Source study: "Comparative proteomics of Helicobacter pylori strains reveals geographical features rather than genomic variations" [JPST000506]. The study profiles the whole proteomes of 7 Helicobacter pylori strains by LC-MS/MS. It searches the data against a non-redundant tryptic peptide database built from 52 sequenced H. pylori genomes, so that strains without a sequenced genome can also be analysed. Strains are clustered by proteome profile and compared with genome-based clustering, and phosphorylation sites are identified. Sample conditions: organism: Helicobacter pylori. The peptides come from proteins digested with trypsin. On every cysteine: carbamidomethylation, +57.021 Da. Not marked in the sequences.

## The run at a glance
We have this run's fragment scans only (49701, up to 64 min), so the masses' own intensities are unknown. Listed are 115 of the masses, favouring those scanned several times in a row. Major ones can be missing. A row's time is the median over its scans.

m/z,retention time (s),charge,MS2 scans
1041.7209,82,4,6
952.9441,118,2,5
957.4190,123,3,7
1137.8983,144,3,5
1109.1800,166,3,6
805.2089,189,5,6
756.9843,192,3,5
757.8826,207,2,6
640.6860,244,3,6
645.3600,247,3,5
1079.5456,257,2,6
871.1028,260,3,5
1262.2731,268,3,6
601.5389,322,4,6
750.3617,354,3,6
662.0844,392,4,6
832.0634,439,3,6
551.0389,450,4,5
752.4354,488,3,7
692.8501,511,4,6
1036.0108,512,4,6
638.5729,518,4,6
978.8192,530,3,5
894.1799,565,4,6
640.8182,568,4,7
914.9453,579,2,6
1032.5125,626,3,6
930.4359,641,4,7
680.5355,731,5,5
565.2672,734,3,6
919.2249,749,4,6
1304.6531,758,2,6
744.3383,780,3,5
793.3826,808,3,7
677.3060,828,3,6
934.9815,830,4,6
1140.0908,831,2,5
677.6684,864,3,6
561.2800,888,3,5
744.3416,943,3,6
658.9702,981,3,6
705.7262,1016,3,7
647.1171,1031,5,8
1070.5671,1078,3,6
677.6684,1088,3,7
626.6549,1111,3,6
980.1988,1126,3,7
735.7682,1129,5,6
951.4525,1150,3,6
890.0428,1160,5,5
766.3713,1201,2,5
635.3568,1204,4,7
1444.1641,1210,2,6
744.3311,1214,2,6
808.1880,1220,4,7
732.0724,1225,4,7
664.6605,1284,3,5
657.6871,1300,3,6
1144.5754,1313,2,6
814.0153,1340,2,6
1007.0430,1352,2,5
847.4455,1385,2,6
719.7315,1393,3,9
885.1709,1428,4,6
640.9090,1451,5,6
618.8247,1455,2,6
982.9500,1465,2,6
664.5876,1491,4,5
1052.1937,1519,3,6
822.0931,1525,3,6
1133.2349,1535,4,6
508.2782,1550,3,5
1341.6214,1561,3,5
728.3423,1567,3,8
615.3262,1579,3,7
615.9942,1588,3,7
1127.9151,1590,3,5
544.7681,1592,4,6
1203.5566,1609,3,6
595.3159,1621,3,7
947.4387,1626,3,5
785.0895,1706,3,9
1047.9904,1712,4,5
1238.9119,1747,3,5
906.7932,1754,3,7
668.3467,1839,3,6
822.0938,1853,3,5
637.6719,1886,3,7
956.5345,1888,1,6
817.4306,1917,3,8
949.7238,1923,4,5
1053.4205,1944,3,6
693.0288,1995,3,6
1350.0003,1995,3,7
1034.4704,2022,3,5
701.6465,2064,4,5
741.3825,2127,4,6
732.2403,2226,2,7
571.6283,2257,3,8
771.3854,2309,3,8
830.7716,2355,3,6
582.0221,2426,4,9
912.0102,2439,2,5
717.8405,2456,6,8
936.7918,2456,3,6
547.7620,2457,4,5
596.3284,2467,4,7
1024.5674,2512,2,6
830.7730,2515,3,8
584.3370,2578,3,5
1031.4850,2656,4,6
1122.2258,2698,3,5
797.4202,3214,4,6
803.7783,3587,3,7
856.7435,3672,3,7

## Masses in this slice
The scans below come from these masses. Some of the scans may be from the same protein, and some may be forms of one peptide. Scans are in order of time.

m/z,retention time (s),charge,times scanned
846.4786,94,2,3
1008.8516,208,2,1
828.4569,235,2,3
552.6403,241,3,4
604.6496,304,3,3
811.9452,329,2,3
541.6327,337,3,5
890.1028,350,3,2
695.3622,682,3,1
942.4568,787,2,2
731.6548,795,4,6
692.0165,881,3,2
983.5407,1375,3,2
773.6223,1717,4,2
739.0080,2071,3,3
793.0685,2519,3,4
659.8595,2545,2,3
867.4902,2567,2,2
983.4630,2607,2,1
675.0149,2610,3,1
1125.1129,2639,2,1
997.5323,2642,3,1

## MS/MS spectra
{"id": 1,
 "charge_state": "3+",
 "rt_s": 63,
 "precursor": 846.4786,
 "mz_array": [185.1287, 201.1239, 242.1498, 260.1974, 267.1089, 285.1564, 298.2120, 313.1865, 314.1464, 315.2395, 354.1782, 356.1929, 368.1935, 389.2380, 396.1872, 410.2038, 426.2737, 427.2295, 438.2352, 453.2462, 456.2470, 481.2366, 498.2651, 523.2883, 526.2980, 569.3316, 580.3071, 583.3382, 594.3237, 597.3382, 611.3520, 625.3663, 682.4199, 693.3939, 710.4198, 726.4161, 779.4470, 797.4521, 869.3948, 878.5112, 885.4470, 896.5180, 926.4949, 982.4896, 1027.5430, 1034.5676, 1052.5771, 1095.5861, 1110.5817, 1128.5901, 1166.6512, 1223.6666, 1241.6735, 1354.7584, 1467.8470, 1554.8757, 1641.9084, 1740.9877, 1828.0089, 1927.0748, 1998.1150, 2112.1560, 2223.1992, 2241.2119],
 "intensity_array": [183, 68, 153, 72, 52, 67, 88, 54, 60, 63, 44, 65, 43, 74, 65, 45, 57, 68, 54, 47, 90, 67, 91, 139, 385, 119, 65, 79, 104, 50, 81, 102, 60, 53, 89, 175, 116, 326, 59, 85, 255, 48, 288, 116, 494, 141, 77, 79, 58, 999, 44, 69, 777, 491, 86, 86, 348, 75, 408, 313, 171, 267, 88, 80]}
Annotation: 260.20: y2 +IK; 389.24: y3 +E; 526.30: y4 +H; 625.37: y5 +V; 313.19: y5++; 726.42: y6 +T; 926.49: y8 +EA; 1027.54: y9 +T; 1128.59: y10 +T; 1241.67: y11 +L; 1354.76: y12 +L; 1467.85: y13 +L; 1554.88: y14 +S; 1641.91: y15 +S; 1828.01: y17 +SV; 1927.07: y18 +V; 1998.12: y19 +A; 2112.16: y20 +N; 185.13: b2 +IA; 298.21: b3 +L; 426.27: b4 +Q; 611.35: b6 +NA; 710.42: b7 +V; 797.45: b8 +S; 896.52: b9 +V; 1740.99: b17; 1110.58: y10-H2O; 1223.67: y11-H2O; 2223.20: y21-NH3; 523.29: b5-NH3; 594.32: b6-NH3; 693.39: b7-NH3; 779.45: b8-H2O; 878.51: b9-H2O; 1052.58: b11-H2O; 1166.65: b12-NH3; 201.12: int SL; 242.15: int LQ; 267.11: int HE; 285.16: int NAV; 314.15: int QNA; 356.19: int LQN; 427.23: int ALQN
Assignment: IALQNAVSVSSLLLTTEATVHEIK (confident)
From: Chaperonin GroEL (groEL, P42383)

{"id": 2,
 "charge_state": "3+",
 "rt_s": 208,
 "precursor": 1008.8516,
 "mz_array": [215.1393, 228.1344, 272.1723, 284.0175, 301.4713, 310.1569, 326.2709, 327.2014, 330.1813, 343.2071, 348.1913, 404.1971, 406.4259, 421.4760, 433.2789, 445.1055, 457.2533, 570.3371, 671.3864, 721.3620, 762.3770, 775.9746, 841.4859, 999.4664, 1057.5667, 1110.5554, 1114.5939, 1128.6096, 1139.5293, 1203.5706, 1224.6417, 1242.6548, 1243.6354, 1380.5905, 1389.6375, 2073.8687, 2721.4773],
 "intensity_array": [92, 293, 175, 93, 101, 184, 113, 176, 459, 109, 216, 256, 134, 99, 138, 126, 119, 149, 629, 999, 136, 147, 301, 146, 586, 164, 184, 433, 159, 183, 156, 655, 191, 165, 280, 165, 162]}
Annotation: 272.17: y2 +PR; 343.21: y3 +A; 457.25: y4 +N; 570.34: y5 +L; 671.39: y6 +T; 841.49: y8 +GL; 1057.57: y10 +TN[+0.9840]; 1128.61: y11 +A; 1242.65: y12 +N; 348.19: b3 +LSF; 1139.53: b10; 1224.64: y12-H2O; 330.18: b3-H2O; 215.14: int TL; 228.13: int NI
Assignment: LSFISQDFSNISLDTLNATN[+0.9840]GLTLNAPR selected as M+1 (probable)
From: Toxin (F7218_05675, A0A7K1P1H8)

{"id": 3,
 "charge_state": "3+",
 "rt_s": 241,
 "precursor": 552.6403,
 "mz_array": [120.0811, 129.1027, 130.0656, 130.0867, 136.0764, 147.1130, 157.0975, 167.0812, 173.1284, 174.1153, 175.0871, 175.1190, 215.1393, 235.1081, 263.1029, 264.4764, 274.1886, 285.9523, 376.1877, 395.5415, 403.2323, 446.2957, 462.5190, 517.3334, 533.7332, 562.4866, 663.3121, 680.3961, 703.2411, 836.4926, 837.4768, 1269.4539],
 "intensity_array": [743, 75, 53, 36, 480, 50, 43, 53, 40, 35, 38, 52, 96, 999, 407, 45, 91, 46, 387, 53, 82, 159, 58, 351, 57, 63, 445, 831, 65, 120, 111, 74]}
Annotation: 147.11: y1 +K; 446.30: y4 +SLV; 517.33: y5 +A; 680.40: y6 +Y; 836.49: y8 +GV; 263.10: b2 +DF; 376.19: b3 +I; 129.10: y1-H2O; 130.09: y1-NH3; 215.14: y4-NH3++; 235.11: a2; 157.10: int GV; 120.08: imm F; 136.08: imm Y
Assignment: DFILPSFGVYASLVK (confident)
From: Riboflavin biosynthesis protein (B0X69_03680, A0A2A6T345)

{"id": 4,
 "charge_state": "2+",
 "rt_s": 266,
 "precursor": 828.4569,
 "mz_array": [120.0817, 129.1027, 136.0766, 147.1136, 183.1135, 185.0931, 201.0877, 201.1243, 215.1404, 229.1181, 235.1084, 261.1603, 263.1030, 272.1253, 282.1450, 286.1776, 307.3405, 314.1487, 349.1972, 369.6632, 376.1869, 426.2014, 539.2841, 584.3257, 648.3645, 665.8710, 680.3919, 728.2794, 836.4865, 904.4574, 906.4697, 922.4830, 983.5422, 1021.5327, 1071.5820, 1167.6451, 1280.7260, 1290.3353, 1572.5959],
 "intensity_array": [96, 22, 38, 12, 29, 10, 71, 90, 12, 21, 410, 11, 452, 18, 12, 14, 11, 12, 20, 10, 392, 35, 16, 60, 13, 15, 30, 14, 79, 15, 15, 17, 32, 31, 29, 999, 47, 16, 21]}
The same neutral mass as scan 3, at another charge and at about the same time. Shared peaks include scan 3's b2, b3, y1, y6 and y8.
Annotation: 147.11: y1 +K; 680.39: y6; 836.49: y8 +GV; 1167.65: y11 +PSF; 584.33: y11++; 1280.73: y12 +L; 263.10: b2 +DF; 376.19: b3 +I; 129.10: y1-H2O; 235.11: a2; 183.11: int SL-H2O; 185.09: int PS; 201.12: int SL; 261.16: int FI; 120.08: imm F; 136.08: imm Y
Assignment: DFILPSFGVYASLVK (confident)
From: Riboflavin biosynthesis protein (B0X69_03680, A0A2A6T345)

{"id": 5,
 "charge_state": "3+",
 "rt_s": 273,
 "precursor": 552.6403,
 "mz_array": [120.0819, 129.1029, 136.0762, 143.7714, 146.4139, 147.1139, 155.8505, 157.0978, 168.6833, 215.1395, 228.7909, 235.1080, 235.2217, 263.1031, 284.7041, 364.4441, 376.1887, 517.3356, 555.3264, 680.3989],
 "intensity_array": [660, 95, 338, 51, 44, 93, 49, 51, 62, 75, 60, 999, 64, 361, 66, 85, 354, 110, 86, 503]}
The same precursor as scan 3. Recurring here: scan 3's b2, b3, y1, y5 and y6.
Annotation: 147.11: y1 +K; 517.34: y5; 680.40: y6 +Y; 263.10: b2 +DF; 376.19: b3 +I; 129.10: y1-H2O; 215.14: y4-NH3++; 235.11: a2; 157.10: int GV; 120.08: imm F; 136.08: imm Y
Assignment: DFILPSFGVYASLVK (probable)
From: Riboflavin biosynthesis protein (B0X69_03680, A0A2A6T345)

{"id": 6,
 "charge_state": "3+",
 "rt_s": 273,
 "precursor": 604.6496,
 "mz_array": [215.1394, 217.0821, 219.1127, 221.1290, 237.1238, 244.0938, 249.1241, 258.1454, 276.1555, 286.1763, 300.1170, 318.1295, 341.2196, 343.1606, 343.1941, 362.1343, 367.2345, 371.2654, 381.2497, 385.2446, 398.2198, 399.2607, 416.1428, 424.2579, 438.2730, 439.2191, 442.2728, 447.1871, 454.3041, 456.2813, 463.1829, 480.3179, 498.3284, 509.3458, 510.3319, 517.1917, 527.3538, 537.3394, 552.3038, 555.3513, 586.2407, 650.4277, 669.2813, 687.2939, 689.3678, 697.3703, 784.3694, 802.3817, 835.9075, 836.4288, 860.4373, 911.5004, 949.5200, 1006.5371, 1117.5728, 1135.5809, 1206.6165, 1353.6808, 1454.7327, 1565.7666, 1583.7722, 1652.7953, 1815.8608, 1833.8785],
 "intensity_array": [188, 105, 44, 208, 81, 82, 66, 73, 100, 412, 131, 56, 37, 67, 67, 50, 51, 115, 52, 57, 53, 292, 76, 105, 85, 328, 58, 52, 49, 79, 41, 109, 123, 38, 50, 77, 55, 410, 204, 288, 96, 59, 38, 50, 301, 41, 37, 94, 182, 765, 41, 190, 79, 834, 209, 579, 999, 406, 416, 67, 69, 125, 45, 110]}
Annotation: 911.50: y8; 802.38: b8; 784.37: b8-H2O
Assignment: TSGAEWGLVGYIQGVFK (possible) / ITKDDIFTSTHIYEK selected as M+1 (unlikely)
From: Toxin (F7218_05675, A0A7K1P1H8), if the peptide is right

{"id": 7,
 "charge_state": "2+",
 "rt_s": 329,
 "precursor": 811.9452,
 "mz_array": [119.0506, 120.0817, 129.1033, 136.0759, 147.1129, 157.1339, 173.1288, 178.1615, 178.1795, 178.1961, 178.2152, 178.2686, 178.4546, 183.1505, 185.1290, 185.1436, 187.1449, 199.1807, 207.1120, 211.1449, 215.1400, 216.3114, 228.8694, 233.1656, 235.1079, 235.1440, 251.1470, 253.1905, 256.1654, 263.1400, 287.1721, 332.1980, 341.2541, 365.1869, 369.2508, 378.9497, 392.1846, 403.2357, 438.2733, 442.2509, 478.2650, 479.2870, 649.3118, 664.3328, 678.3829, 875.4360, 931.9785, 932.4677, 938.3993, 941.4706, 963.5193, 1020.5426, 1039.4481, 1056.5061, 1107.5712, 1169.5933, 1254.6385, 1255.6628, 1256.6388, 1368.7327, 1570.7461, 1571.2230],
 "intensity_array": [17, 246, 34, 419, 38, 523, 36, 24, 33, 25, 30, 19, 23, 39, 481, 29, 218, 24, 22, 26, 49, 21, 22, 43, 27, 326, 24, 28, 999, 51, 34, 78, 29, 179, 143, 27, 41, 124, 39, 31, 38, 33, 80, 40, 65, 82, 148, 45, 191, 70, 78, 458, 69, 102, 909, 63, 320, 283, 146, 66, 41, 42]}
Annotation: 147.11: y1 +K; 365.19: y3 +SM; 478.27: y4 +L; 678.38: y6 +SL; 963.52: y9 +GLD; 1020.54: y10 +G; 1107.57: y11 +S; 1254.64: y12 +F; 185.13: b2 +AL; 256.17: b3 +A; 369.25: b4 +L; 129.10: y1-H2O; 157.13: a2; 341.25: a4; 207.11: int FS-CO; 235.11: int FS; 332.20: int ALF; 120.08: imm F
Assignment: ALALFSGGLDSLLSMK (confident)
From: NFACT protein RNA binding domain-containing protein (HPATCC43504_00208, A0AAD1G399)

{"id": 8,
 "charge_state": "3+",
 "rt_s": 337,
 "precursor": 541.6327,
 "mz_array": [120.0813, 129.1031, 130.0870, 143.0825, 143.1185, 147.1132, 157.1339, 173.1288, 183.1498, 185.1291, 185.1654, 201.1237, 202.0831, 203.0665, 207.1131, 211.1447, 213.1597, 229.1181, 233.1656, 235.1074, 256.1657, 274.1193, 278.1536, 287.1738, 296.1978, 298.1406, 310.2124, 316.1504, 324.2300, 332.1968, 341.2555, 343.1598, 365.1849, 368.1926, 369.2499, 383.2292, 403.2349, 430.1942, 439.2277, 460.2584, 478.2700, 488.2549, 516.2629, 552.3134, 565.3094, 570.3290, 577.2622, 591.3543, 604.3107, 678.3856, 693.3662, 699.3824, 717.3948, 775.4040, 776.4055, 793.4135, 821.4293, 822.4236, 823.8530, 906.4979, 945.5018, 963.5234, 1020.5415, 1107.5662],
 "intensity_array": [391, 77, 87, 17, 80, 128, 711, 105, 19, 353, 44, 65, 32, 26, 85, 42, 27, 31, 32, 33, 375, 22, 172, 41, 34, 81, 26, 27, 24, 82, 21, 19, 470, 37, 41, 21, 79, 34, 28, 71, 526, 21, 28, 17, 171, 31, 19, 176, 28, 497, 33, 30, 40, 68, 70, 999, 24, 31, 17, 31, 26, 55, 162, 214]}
Same neutral mass as scan 7, in a different charge state and at about the same time. Recurring here: that scan's b4, y1, y3, y4, y6, y9, y10 and y11.
Annotation: 147.11: y1 +K; 278.15: y2 +M; 365.18: y3 +S; 478.27: y4 +L; 591.35: y5 +L; 678.39: y6 +S; 793.41: y7 +D; 906.50: y8 +L; 963.52: y9 +G; 1020.54: y10 +G; 1107.57: y11 +S; 185.13: b2 +AL; 256.17: b3 +A; 369.25: b4 +L; 717.39: b8; 945.50: b10 +LD; 129.10: y1-H2O; 130.09: y1-NH3; 460.26: y4-H2O; 287.17: y5-H2O++; 775.40: y7-H2O; 699.38: b8-H2O; 157.13: a2; 341.26: a4; 173.13: int SL-CO; 201.12: int SL; 202.08: int SGG; 203.07: int DS; 207.11: int FS-CO; 229.12: int LD; 235.11: int FS; 298.14: int LDS-H2O; 316.15: int LDS; 332.20: int ALF; 343.16: int GGLD; 120.08: imm F
Assignment: ALALFSGGLDSLLSMK (confident)
From: NFACT protein RNA binding domain-containing protein (HPATCC43504_00208, A0AAD1G399)

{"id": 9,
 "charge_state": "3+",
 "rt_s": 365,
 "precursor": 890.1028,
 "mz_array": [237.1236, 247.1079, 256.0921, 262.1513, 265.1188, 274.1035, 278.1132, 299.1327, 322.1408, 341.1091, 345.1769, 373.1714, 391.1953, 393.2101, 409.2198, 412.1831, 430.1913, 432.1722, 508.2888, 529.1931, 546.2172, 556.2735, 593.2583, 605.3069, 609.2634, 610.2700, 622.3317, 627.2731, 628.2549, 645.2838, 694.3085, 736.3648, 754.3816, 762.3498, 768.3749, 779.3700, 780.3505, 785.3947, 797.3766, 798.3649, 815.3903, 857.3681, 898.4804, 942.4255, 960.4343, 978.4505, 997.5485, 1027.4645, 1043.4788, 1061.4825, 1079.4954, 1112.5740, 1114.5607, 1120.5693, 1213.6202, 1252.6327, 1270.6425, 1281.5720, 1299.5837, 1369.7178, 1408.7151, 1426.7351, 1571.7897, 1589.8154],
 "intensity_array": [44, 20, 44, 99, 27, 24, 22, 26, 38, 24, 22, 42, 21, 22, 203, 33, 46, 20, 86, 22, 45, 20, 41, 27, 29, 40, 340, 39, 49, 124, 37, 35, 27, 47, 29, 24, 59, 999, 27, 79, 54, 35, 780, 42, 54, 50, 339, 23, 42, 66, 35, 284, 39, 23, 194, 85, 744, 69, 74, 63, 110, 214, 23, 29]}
Annotation: no assignments
Assignment: unassigned

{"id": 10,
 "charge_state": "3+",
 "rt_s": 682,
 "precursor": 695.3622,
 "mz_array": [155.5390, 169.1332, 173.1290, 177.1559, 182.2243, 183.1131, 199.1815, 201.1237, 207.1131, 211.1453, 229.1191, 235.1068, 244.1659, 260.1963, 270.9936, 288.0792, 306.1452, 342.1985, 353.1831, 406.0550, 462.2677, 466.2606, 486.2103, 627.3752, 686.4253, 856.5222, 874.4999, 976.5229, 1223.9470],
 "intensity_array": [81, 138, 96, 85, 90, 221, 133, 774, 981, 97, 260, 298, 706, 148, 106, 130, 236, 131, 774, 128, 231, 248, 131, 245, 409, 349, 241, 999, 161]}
Annotation: 183.11: y3++ +FAK; 462.27: y4 +P; 976.52: y9; 235.11: b2 +SF; 306.15: b3 +A; 201.12: y2-NH3; 207.11: a2
Assignment: SFALGLMQIM[+15.9949]PFNVGPFAK (possible) / SFALGLM[+15.9949]QIMPFNVGPFAK (possible)
From: Lytic transglycosylase domain-containing protein (HGK51_03165, A0ABD7CCZ3)

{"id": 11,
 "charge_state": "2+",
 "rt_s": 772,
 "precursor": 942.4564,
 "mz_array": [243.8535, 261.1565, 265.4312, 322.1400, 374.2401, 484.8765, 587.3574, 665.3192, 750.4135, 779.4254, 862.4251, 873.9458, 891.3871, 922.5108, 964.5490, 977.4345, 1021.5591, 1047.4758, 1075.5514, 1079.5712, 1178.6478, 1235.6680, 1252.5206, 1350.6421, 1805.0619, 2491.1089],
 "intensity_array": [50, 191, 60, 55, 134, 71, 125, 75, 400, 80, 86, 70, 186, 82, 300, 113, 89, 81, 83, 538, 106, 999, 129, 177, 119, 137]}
Annotation: no assignments
Assignment: no confident match

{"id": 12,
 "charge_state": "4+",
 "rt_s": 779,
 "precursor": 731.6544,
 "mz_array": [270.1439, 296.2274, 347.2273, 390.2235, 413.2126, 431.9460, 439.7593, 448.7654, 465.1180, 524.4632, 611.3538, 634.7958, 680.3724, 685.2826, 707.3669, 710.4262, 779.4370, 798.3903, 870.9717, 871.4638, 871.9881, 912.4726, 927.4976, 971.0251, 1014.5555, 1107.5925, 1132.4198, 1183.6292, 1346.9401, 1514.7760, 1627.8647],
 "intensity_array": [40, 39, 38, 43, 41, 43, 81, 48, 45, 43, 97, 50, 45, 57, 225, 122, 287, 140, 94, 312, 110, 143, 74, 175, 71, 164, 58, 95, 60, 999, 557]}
Relative to scan 1, the neutral mass is about 386.17 Da heavier. Shared peaks include scan 1's b6 and b7. Moved by the same mass: that scan's y4 to 912.47 (y7 here), y10 to 1514.78 (y13 here), y11 to 1627.86 (y14 here).
Annotation: 912.47: y7; 1183.63: y10 +ATV; 707.37: y12++ +TE; 1514.78: y13 +T; 1627.86: y14 +L; 870.97: y15++ +L; 927.50: y16++ +L; 971.03: y17++ +S; 1014.56: y18++ +S; 1107.59: y20++ +SV; 611.35: b6; 710.43: b7 +V; 779.44: b8-H2O; 413.21: int QNAV
Assignment: IALQNAVSVSSLLLTTEATVHEIKEEK (probable)
From: Chaperonin GroEL (groEL, P42383)

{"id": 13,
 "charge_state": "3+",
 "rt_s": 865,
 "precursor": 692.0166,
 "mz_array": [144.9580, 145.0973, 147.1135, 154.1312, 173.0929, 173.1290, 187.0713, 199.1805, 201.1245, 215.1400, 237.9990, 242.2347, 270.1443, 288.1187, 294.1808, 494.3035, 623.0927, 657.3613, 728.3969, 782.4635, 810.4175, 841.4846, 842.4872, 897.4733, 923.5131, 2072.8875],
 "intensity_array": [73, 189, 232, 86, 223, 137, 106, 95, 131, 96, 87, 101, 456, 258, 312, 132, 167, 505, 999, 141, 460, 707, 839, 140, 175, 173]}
Annotation: 147.11: y1 +K; 294.18: y2 +F; 494.30: y4 +SI; 657.36: y5 +Y; 728.40: y6 +A; 841.48: y7 +L; 173.09: b2 +TA; 288.12: b3 +D; 923.51: y8-NH3; 145.10: a2; 173.13: int TV-CO; 187.07: int AD; 201.12: int TV
Assignment: TADAAGDGTTTATVLAYSIFK (probable)
From: Chaperonin GroEL (groEL, P42383)

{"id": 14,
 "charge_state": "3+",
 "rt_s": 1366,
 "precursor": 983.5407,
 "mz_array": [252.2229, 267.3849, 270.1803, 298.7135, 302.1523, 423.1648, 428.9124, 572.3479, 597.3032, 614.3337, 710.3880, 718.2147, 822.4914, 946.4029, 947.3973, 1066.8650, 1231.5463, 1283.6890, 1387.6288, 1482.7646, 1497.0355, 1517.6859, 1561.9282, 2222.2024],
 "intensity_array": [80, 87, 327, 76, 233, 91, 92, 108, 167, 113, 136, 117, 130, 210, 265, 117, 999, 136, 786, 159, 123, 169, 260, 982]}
Annotation: 572.35: y5; 822.49: y7 +HL; 2222.20: y21; 270.18: b3 +GIV; 614.33: b6 +VMN; 597.30: b6-NH3; 710.39: b7-NH3
Assignment: GIVVMNIPTANTIAAVELTM[+15.9949]AHLINAVR (possible)
From: D-3-phosphoglycerate dehydrogenase (F7218_05910, A0A1Q9G2Z5), if the peptide is right

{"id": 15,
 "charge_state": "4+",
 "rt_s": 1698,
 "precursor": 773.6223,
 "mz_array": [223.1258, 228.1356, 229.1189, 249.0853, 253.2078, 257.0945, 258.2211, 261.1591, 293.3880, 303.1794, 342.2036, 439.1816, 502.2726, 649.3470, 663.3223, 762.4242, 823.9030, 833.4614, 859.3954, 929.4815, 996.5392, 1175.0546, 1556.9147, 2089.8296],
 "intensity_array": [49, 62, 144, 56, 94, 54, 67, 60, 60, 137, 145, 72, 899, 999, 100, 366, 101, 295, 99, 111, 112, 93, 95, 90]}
Annotation: 261.16: y2 +NK; 823.90: y14++; 229.12: b2 +LD; 342.20: b3 +L; 929.48: b9
Assignment: LDLMSALNALCDQVLENQAHNQQSHNK (possible)
From: Uncharacterized protein (C2842_06920, A0AAC8N1F4), if the peptide is right
Apparently also in the isolation window: MDEQELINEGYYAIFGAAGAR, charge 3, m/z 773.36; its peaks: 303.18: y3; 502.27: y6; 649.35: y7; 762.42: y8; 833.46: y9; 859.40: b7

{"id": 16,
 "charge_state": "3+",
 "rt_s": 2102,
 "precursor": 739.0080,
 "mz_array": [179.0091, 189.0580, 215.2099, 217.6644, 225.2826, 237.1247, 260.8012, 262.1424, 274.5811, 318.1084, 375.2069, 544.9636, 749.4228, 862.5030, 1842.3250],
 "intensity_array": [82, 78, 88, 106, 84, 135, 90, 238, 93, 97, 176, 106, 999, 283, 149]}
Annotation: 262.14: y2 +DK; 749.42: y6; 375.21: y6++; 862.50: y7 +L; 318.11: b3 +ADM
Assignment: ADMYTYGFGTDMLFNIIDK (possible)
From: Outer membrane protein (EGM89_04190, A0AB74KR16), if the peptide is right

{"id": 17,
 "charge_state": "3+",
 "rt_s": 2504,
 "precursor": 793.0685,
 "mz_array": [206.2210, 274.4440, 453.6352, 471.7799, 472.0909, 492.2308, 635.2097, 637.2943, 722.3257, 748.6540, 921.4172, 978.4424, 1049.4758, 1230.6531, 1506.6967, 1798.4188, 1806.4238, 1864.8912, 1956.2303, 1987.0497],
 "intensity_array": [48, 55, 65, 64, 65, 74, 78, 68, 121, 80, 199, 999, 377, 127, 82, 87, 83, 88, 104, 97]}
Annotation: 492.23: y4; 921.42: y9; 978.44: y10 +G; 1049.48: y11 +A; 637.29: y14-NH3++
Assignment: FGVSATPTVVAGAAVAGGATAESEEK (possible)
From: a variant or close relative of Large ribosomal subunit protein bL12 (rplL, P55834), if the peptide is right

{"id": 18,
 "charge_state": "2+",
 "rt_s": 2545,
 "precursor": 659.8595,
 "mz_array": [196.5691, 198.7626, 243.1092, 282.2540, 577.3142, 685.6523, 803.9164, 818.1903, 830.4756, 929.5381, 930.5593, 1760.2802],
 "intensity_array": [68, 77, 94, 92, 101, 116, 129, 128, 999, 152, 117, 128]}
Annotation: 830.48: y8; 929.54: y9 +V; 243.11: b3 +NGA
Assignment: NGAFVGISLEVGR (probable)
From: Outer membrane protein (EGM89_04190, A0AB74KR16)

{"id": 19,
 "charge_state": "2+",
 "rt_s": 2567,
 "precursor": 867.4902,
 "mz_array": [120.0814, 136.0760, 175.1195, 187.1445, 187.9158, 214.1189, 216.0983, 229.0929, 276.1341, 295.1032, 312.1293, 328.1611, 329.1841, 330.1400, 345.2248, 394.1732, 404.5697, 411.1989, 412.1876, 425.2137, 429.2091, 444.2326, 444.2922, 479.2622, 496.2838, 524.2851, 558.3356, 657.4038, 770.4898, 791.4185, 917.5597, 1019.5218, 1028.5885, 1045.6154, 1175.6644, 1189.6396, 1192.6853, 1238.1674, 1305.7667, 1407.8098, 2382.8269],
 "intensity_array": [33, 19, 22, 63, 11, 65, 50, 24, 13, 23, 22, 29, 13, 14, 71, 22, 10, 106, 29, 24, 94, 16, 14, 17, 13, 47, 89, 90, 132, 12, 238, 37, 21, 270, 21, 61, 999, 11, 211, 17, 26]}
Annotation: 175.12: y1 +R; 345.22: y3 +GI; 444.29: y4 +V; 558.34: y5 +N; 657.40: y6 +V; 770.49: y7 +L; 917.56: y8 +F; 1045.62: y9 +Q; 1192.69: y10 +F; 1305.77: y11 +I; 214.12: b2 +VN; 328.16: b3 +N; 429.21: b4 +T; 1028.59: y9-NH3; 1175.66: y10-NH3; 411.20: b4-H2O; 524.29: b5-H2O; 216.10: int NT; 229.09: int NN; 276.13: int FQ; 312.13: int NNT-H2O; 329.18: int NTI; 330.14: int NNT; 120.08: imm F
Assignment: VNNTIFQFLVNVGIR (confident)
From: a variant or close relative of Outer membrane protein (EGM89_04190, A0AB74KR16)

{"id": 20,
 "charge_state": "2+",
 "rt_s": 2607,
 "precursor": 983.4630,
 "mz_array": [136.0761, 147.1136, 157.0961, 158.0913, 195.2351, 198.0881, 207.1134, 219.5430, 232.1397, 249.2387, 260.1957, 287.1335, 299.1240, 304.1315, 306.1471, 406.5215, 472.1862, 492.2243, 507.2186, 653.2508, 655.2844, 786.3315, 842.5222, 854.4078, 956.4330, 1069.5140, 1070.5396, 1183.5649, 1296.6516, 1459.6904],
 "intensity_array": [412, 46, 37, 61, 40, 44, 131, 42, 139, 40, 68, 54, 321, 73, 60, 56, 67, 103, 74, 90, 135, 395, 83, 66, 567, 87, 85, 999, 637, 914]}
Annotation: 232.14: y2 +GR; 492.22: y4 +ME; 655.28: y5 +Y; 786.33: y6 +M; 956.43: y8 +GI; 1069.51: y9 +L; 1183.56: y10 +N; 1296.65: y11 +I; 1459.69: y12 +Y; 507.22: b5; 158.09: y1-NH3; 304.13: b3-H2O; 653.25: b6-NH3; 287.13: int TNA; 136.08: imm Y
Assignment: GYTNAYINLGIMYMEGR (confident)
From: beta-lactamase (B0X41_06565, A0AB36KBJ5)

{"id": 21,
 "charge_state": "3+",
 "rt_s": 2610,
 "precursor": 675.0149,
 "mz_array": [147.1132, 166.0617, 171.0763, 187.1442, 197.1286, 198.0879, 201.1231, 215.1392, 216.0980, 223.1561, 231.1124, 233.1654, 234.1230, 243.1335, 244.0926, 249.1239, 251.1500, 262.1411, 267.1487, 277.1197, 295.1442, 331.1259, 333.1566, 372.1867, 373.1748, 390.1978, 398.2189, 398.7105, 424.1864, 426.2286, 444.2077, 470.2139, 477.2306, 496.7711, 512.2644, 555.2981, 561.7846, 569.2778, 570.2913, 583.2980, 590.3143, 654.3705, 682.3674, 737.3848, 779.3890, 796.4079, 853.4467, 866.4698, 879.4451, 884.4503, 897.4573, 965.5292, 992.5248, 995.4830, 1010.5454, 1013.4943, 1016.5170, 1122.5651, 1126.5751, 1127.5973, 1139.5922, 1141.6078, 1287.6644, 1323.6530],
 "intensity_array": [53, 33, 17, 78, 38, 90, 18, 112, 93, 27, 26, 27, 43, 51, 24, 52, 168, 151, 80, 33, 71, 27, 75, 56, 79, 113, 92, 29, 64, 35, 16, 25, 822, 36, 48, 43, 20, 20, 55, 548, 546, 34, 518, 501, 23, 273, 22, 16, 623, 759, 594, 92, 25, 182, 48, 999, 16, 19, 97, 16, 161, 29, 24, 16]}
Annotation: 147.11: y1 +K; 262.14: y2 +D; 390.20: y3 +Q; 477.23: y4 +S; 590.31: y5 +L; 737.38: y6 +F; 884.45: y7 +F; 1013.49: y8 +E; 1126.58: y9 +L; 251.15: b2 +IH; 398.22: b3 +F; 512.26: b4 +N; 583.30: b5 +A; 682.37: b6 +V; 796.41: b7 +N; 398.71: b7++; 897.46: b8 +T; 1010.55: b9 +L; 1139.59: b10 +E; 570.29: b10++; 372.19: y3-H2O; 373.17: y3-NH3; 995.48: y8-H2O; 1323.65: y11-H2O; 779.39: b7-NH3; 879.45: b8-H2O; 992.52: b9-H2O; 496.77: b9-H2O++; 1122.57: b10-NH3; 561.78: b10-NH3++; 223.16: a2; 654.37: a6; 187.14: int TL-CO; 197.13: int TL-H2O; 198.09: int NT-H2O; 201.12: int LS; 215.14: int TL; 216.10: int NT; 243.13: int LE; 244.09: int QD; 249.12: int EF-CO; 267.15: int FF-CO; 277.12: int EF; 295.14: int FF; 331.13: int SQD; 333.16: int FNA; 424.19: int EFF; 444.21: int LSQD; 470.21: int HFNA
Assignment: IHFNAVNTLEFFLSQDK (confident)
From: Glucose-6-phosphate 1-dehydrogenase (zwf, Q9ZKB2)

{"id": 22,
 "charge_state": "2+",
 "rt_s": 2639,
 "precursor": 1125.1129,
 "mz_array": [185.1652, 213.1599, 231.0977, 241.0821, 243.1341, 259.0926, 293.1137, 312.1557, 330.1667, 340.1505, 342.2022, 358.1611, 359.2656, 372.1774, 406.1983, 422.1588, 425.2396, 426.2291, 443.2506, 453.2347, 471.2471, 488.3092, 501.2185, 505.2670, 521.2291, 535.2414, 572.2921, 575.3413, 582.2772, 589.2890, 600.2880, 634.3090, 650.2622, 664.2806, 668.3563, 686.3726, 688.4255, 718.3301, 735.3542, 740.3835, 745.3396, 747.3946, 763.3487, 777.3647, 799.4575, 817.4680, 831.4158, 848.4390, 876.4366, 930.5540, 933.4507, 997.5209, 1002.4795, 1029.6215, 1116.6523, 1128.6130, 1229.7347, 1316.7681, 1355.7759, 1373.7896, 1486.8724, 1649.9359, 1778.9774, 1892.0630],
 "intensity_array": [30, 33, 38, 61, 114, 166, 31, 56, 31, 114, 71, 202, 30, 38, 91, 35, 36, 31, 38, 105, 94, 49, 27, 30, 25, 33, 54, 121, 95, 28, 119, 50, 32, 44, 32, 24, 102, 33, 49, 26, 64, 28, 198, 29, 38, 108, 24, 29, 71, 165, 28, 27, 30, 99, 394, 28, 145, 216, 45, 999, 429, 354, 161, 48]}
Annotation: 359.27: y3 +LVK; 488.31: y4 +E; 575.34: y5 +S; 688.43: y6 +L; 817.47: y7 +E; 930.55: y8 +L; 1029.62: y9 +V; 1116.65: y10 +S; 1229.73: y11 +L; 1316.77: y12 +S; 1373.79: y13 +G; 1486.87: y14 +I; 1649.94: y15 +Y; 1778.98: y16 +E; 1892.06: y17 +L; 259.09: b2 +EE; 358.16: b3 +V; 471.25: b4 +L; 600.29: b5 +E; 763.35: b6 +Y; 876.44: b7 +I; 933.45: b8 +G; 799.46: y7-H2O; 1355.78: y13-H2O; 241.08: b2-H2O; 340.15: b3-H2O; 453.23: b4-H2O; 582.28: b5-H2O; 745.34: b6-H2O; 1002.48: b9-H2O; 231.10: a2; 330.17: a3; 443.25: a4; 572.29: a5; 735.35: a6; 848.44: a7; 185.17: int VL-CO; 213.16: int VL; 243.13: int LE; 293.11: int EY; 342.20: int EVL; 406.20: int LEY; 505.27: int VLEY
Assignment: EEVLEYIGSLSVLELSELVK (confident)
From: Large ribosomal subunit protein bL12 (rplL, P55834)

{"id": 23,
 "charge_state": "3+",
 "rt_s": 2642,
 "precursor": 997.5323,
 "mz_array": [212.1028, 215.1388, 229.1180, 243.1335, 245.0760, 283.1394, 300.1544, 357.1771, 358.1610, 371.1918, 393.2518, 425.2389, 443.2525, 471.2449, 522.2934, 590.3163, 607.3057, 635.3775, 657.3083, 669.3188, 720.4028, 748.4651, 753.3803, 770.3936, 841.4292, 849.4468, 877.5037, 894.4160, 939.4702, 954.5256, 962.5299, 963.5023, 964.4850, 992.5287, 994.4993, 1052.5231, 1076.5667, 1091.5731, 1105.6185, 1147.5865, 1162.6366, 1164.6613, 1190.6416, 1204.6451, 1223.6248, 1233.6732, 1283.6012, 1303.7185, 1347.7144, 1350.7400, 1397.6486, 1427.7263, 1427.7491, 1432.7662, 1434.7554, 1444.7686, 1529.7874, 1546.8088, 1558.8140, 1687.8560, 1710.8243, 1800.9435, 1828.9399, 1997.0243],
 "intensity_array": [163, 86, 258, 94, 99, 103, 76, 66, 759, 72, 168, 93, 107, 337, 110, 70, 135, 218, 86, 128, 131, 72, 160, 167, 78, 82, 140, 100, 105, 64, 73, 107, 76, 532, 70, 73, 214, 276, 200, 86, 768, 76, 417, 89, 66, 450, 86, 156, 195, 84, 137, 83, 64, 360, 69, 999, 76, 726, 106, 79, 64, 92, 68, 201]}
Annotation: 393.25: y3 +FVK; 522.29: y4 +E; 635.38: y5 +L; 748.47: y6 +I; 877.50: y7 +E; 992.53: y8 +D; 1105.62: y9 +L; 1162.64: y10 +G; 1233.67: y11 +A; 1347.71: y12 +N; 1444.77: y13 +P; 1558.81: y14 +N; 1687.86: y15 +E; 1800.94: y16 +L; 229.12: b2 +ID; 358.16: b3 +E; 471.24: b4 +I; 770.39: b7 +IDA; 1091.57: b10 +LAH; 1190.64: b11 +V; 1303.72: b12 +L; 1432.77: b13 +E; 1546.81: b14 +N; 1828.94: b17 +PNA; 1427.75: y13-NH3; 1529.79: b14-NH3; 443.25: a4; 212.10: int NP; 215.14: int EI-CO; 243.13: int EI; 245.08: int DE; 283.14: int PNA; 300.15: int IDA; 357.18: int LEN; 371.19: int DALA
Assignment: IDEIIDALAHVLENPNAGLDEILEFVK (confident)
From: a variant or close relative of DNA gyrase subunit A (gyrA, A0A6S6PDX9)

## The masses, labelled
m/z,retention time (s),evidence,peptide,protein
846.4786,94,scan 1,IALQNAVSVSSLLLTTEATVHEIK,groEL
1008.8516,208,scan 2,LSFISQDFSNISLDTLNATN[+0.9840]GLTLNAPR selected as M+1,Toxin (A0A7K1P1H8)
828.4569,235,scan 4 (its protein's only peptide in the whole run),DFILPSFGVYASLVK,Riboflavin biosynthesis protein (A0A2A6T345) (rests on one peptide)
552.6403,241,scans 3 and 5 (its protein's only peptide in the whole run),DFILPSFGVYASLVK,Riboflavin biosynthesis protein (A0A2A6T345) (rests on one peptide)
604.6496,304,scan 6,TSGAEWGLVGYIQGVFK (uncertain),"Toxin (A0A7K1P1H8), if the peptide is right"
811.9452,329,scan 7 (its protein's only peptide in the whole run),ALALFSGGLDSLLSMK,NFACT protein RNA binding domain-containing protein (A0AAD1G399) (rests on one peptide)
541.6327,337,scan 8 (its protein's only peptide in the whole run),ALALFSGGLDSLLSMK,NFACT protein RNA binding domain-containing protein (A0AAD1G399) (rests on one peptide)
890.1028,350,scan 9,unknown,-
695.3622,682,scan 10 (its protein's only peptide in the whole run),SFALGLMQIM[+15.9949]PFNVGPFAK (site uncertain),Lytic transglycosylase domain-containing protein (A0ABD7CCZ3) (rests on one peptide)
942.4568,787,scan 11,unknown,-
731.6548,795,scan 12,IALQNAVSVSSLLLTTEATVHEIKEEK,groEL
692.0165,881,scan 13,TADAAGDGTTTATVLAYSIFK,groEL
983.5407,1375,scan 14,GIVVMNIPTANTIAAVELTM[+15.9949]AHLINAVR (uncertain),"D-3-phosphoglycerate dehydrogenase (A0A1Q9G2Z5), if the peptide is right"
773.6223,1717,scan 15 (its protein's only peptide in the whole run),LDLMSALNALCDQVLENQAHNQQSHNK (uncertain),"Uncharacterized protein (A0AAC8N1F4), if the peptide is right (rests on one peptide)"
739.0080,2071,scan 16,ADMYTYGFGTDMLFNIIDK (uncertain),"Outer membrane protein (A0AB74KR16), if the peptide is right"
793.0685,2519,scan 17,FGVSATPTVVAGAAVAGGATAESEEK (uncertain),"a variant or close relative of rplL, if the peptide is right"
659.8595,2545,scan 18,NGAFVGISLEVGR,Outer membrane protein (A0AB74KR16)
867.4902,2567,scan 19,VNNTIFQFLVNVGIR,a variant or close relative of Outer membrane protein (A0AB74KR16)
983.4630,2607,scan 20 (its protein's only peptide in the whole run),GYTNAYINLGIMYMEGR,beta-lactamase (A0AB36KBJ5) (rests on one peptide)
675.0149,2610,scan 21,IHFNAVNTLEFFLSQDK,zwf
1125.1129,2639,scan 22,EEVLEYIGSLSVLELSELVK,rplL
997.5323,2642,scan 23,IDEIIDALAHVLENPNAGLDEILEFVK,a variant or close relative of gyrA

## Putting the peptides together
- Scans 1, 12 and 13: 3 peptides of Chaperonin GroEL (groEL, P42383). These scans cover residues 80-100 and 499-525 of its 546 residues.
- Scans 18 and 19: 2 peptides of Outer membrane protein (EGM89_04190, A0AB74KR16) or of its close relatives. Scan 16 may belong here too.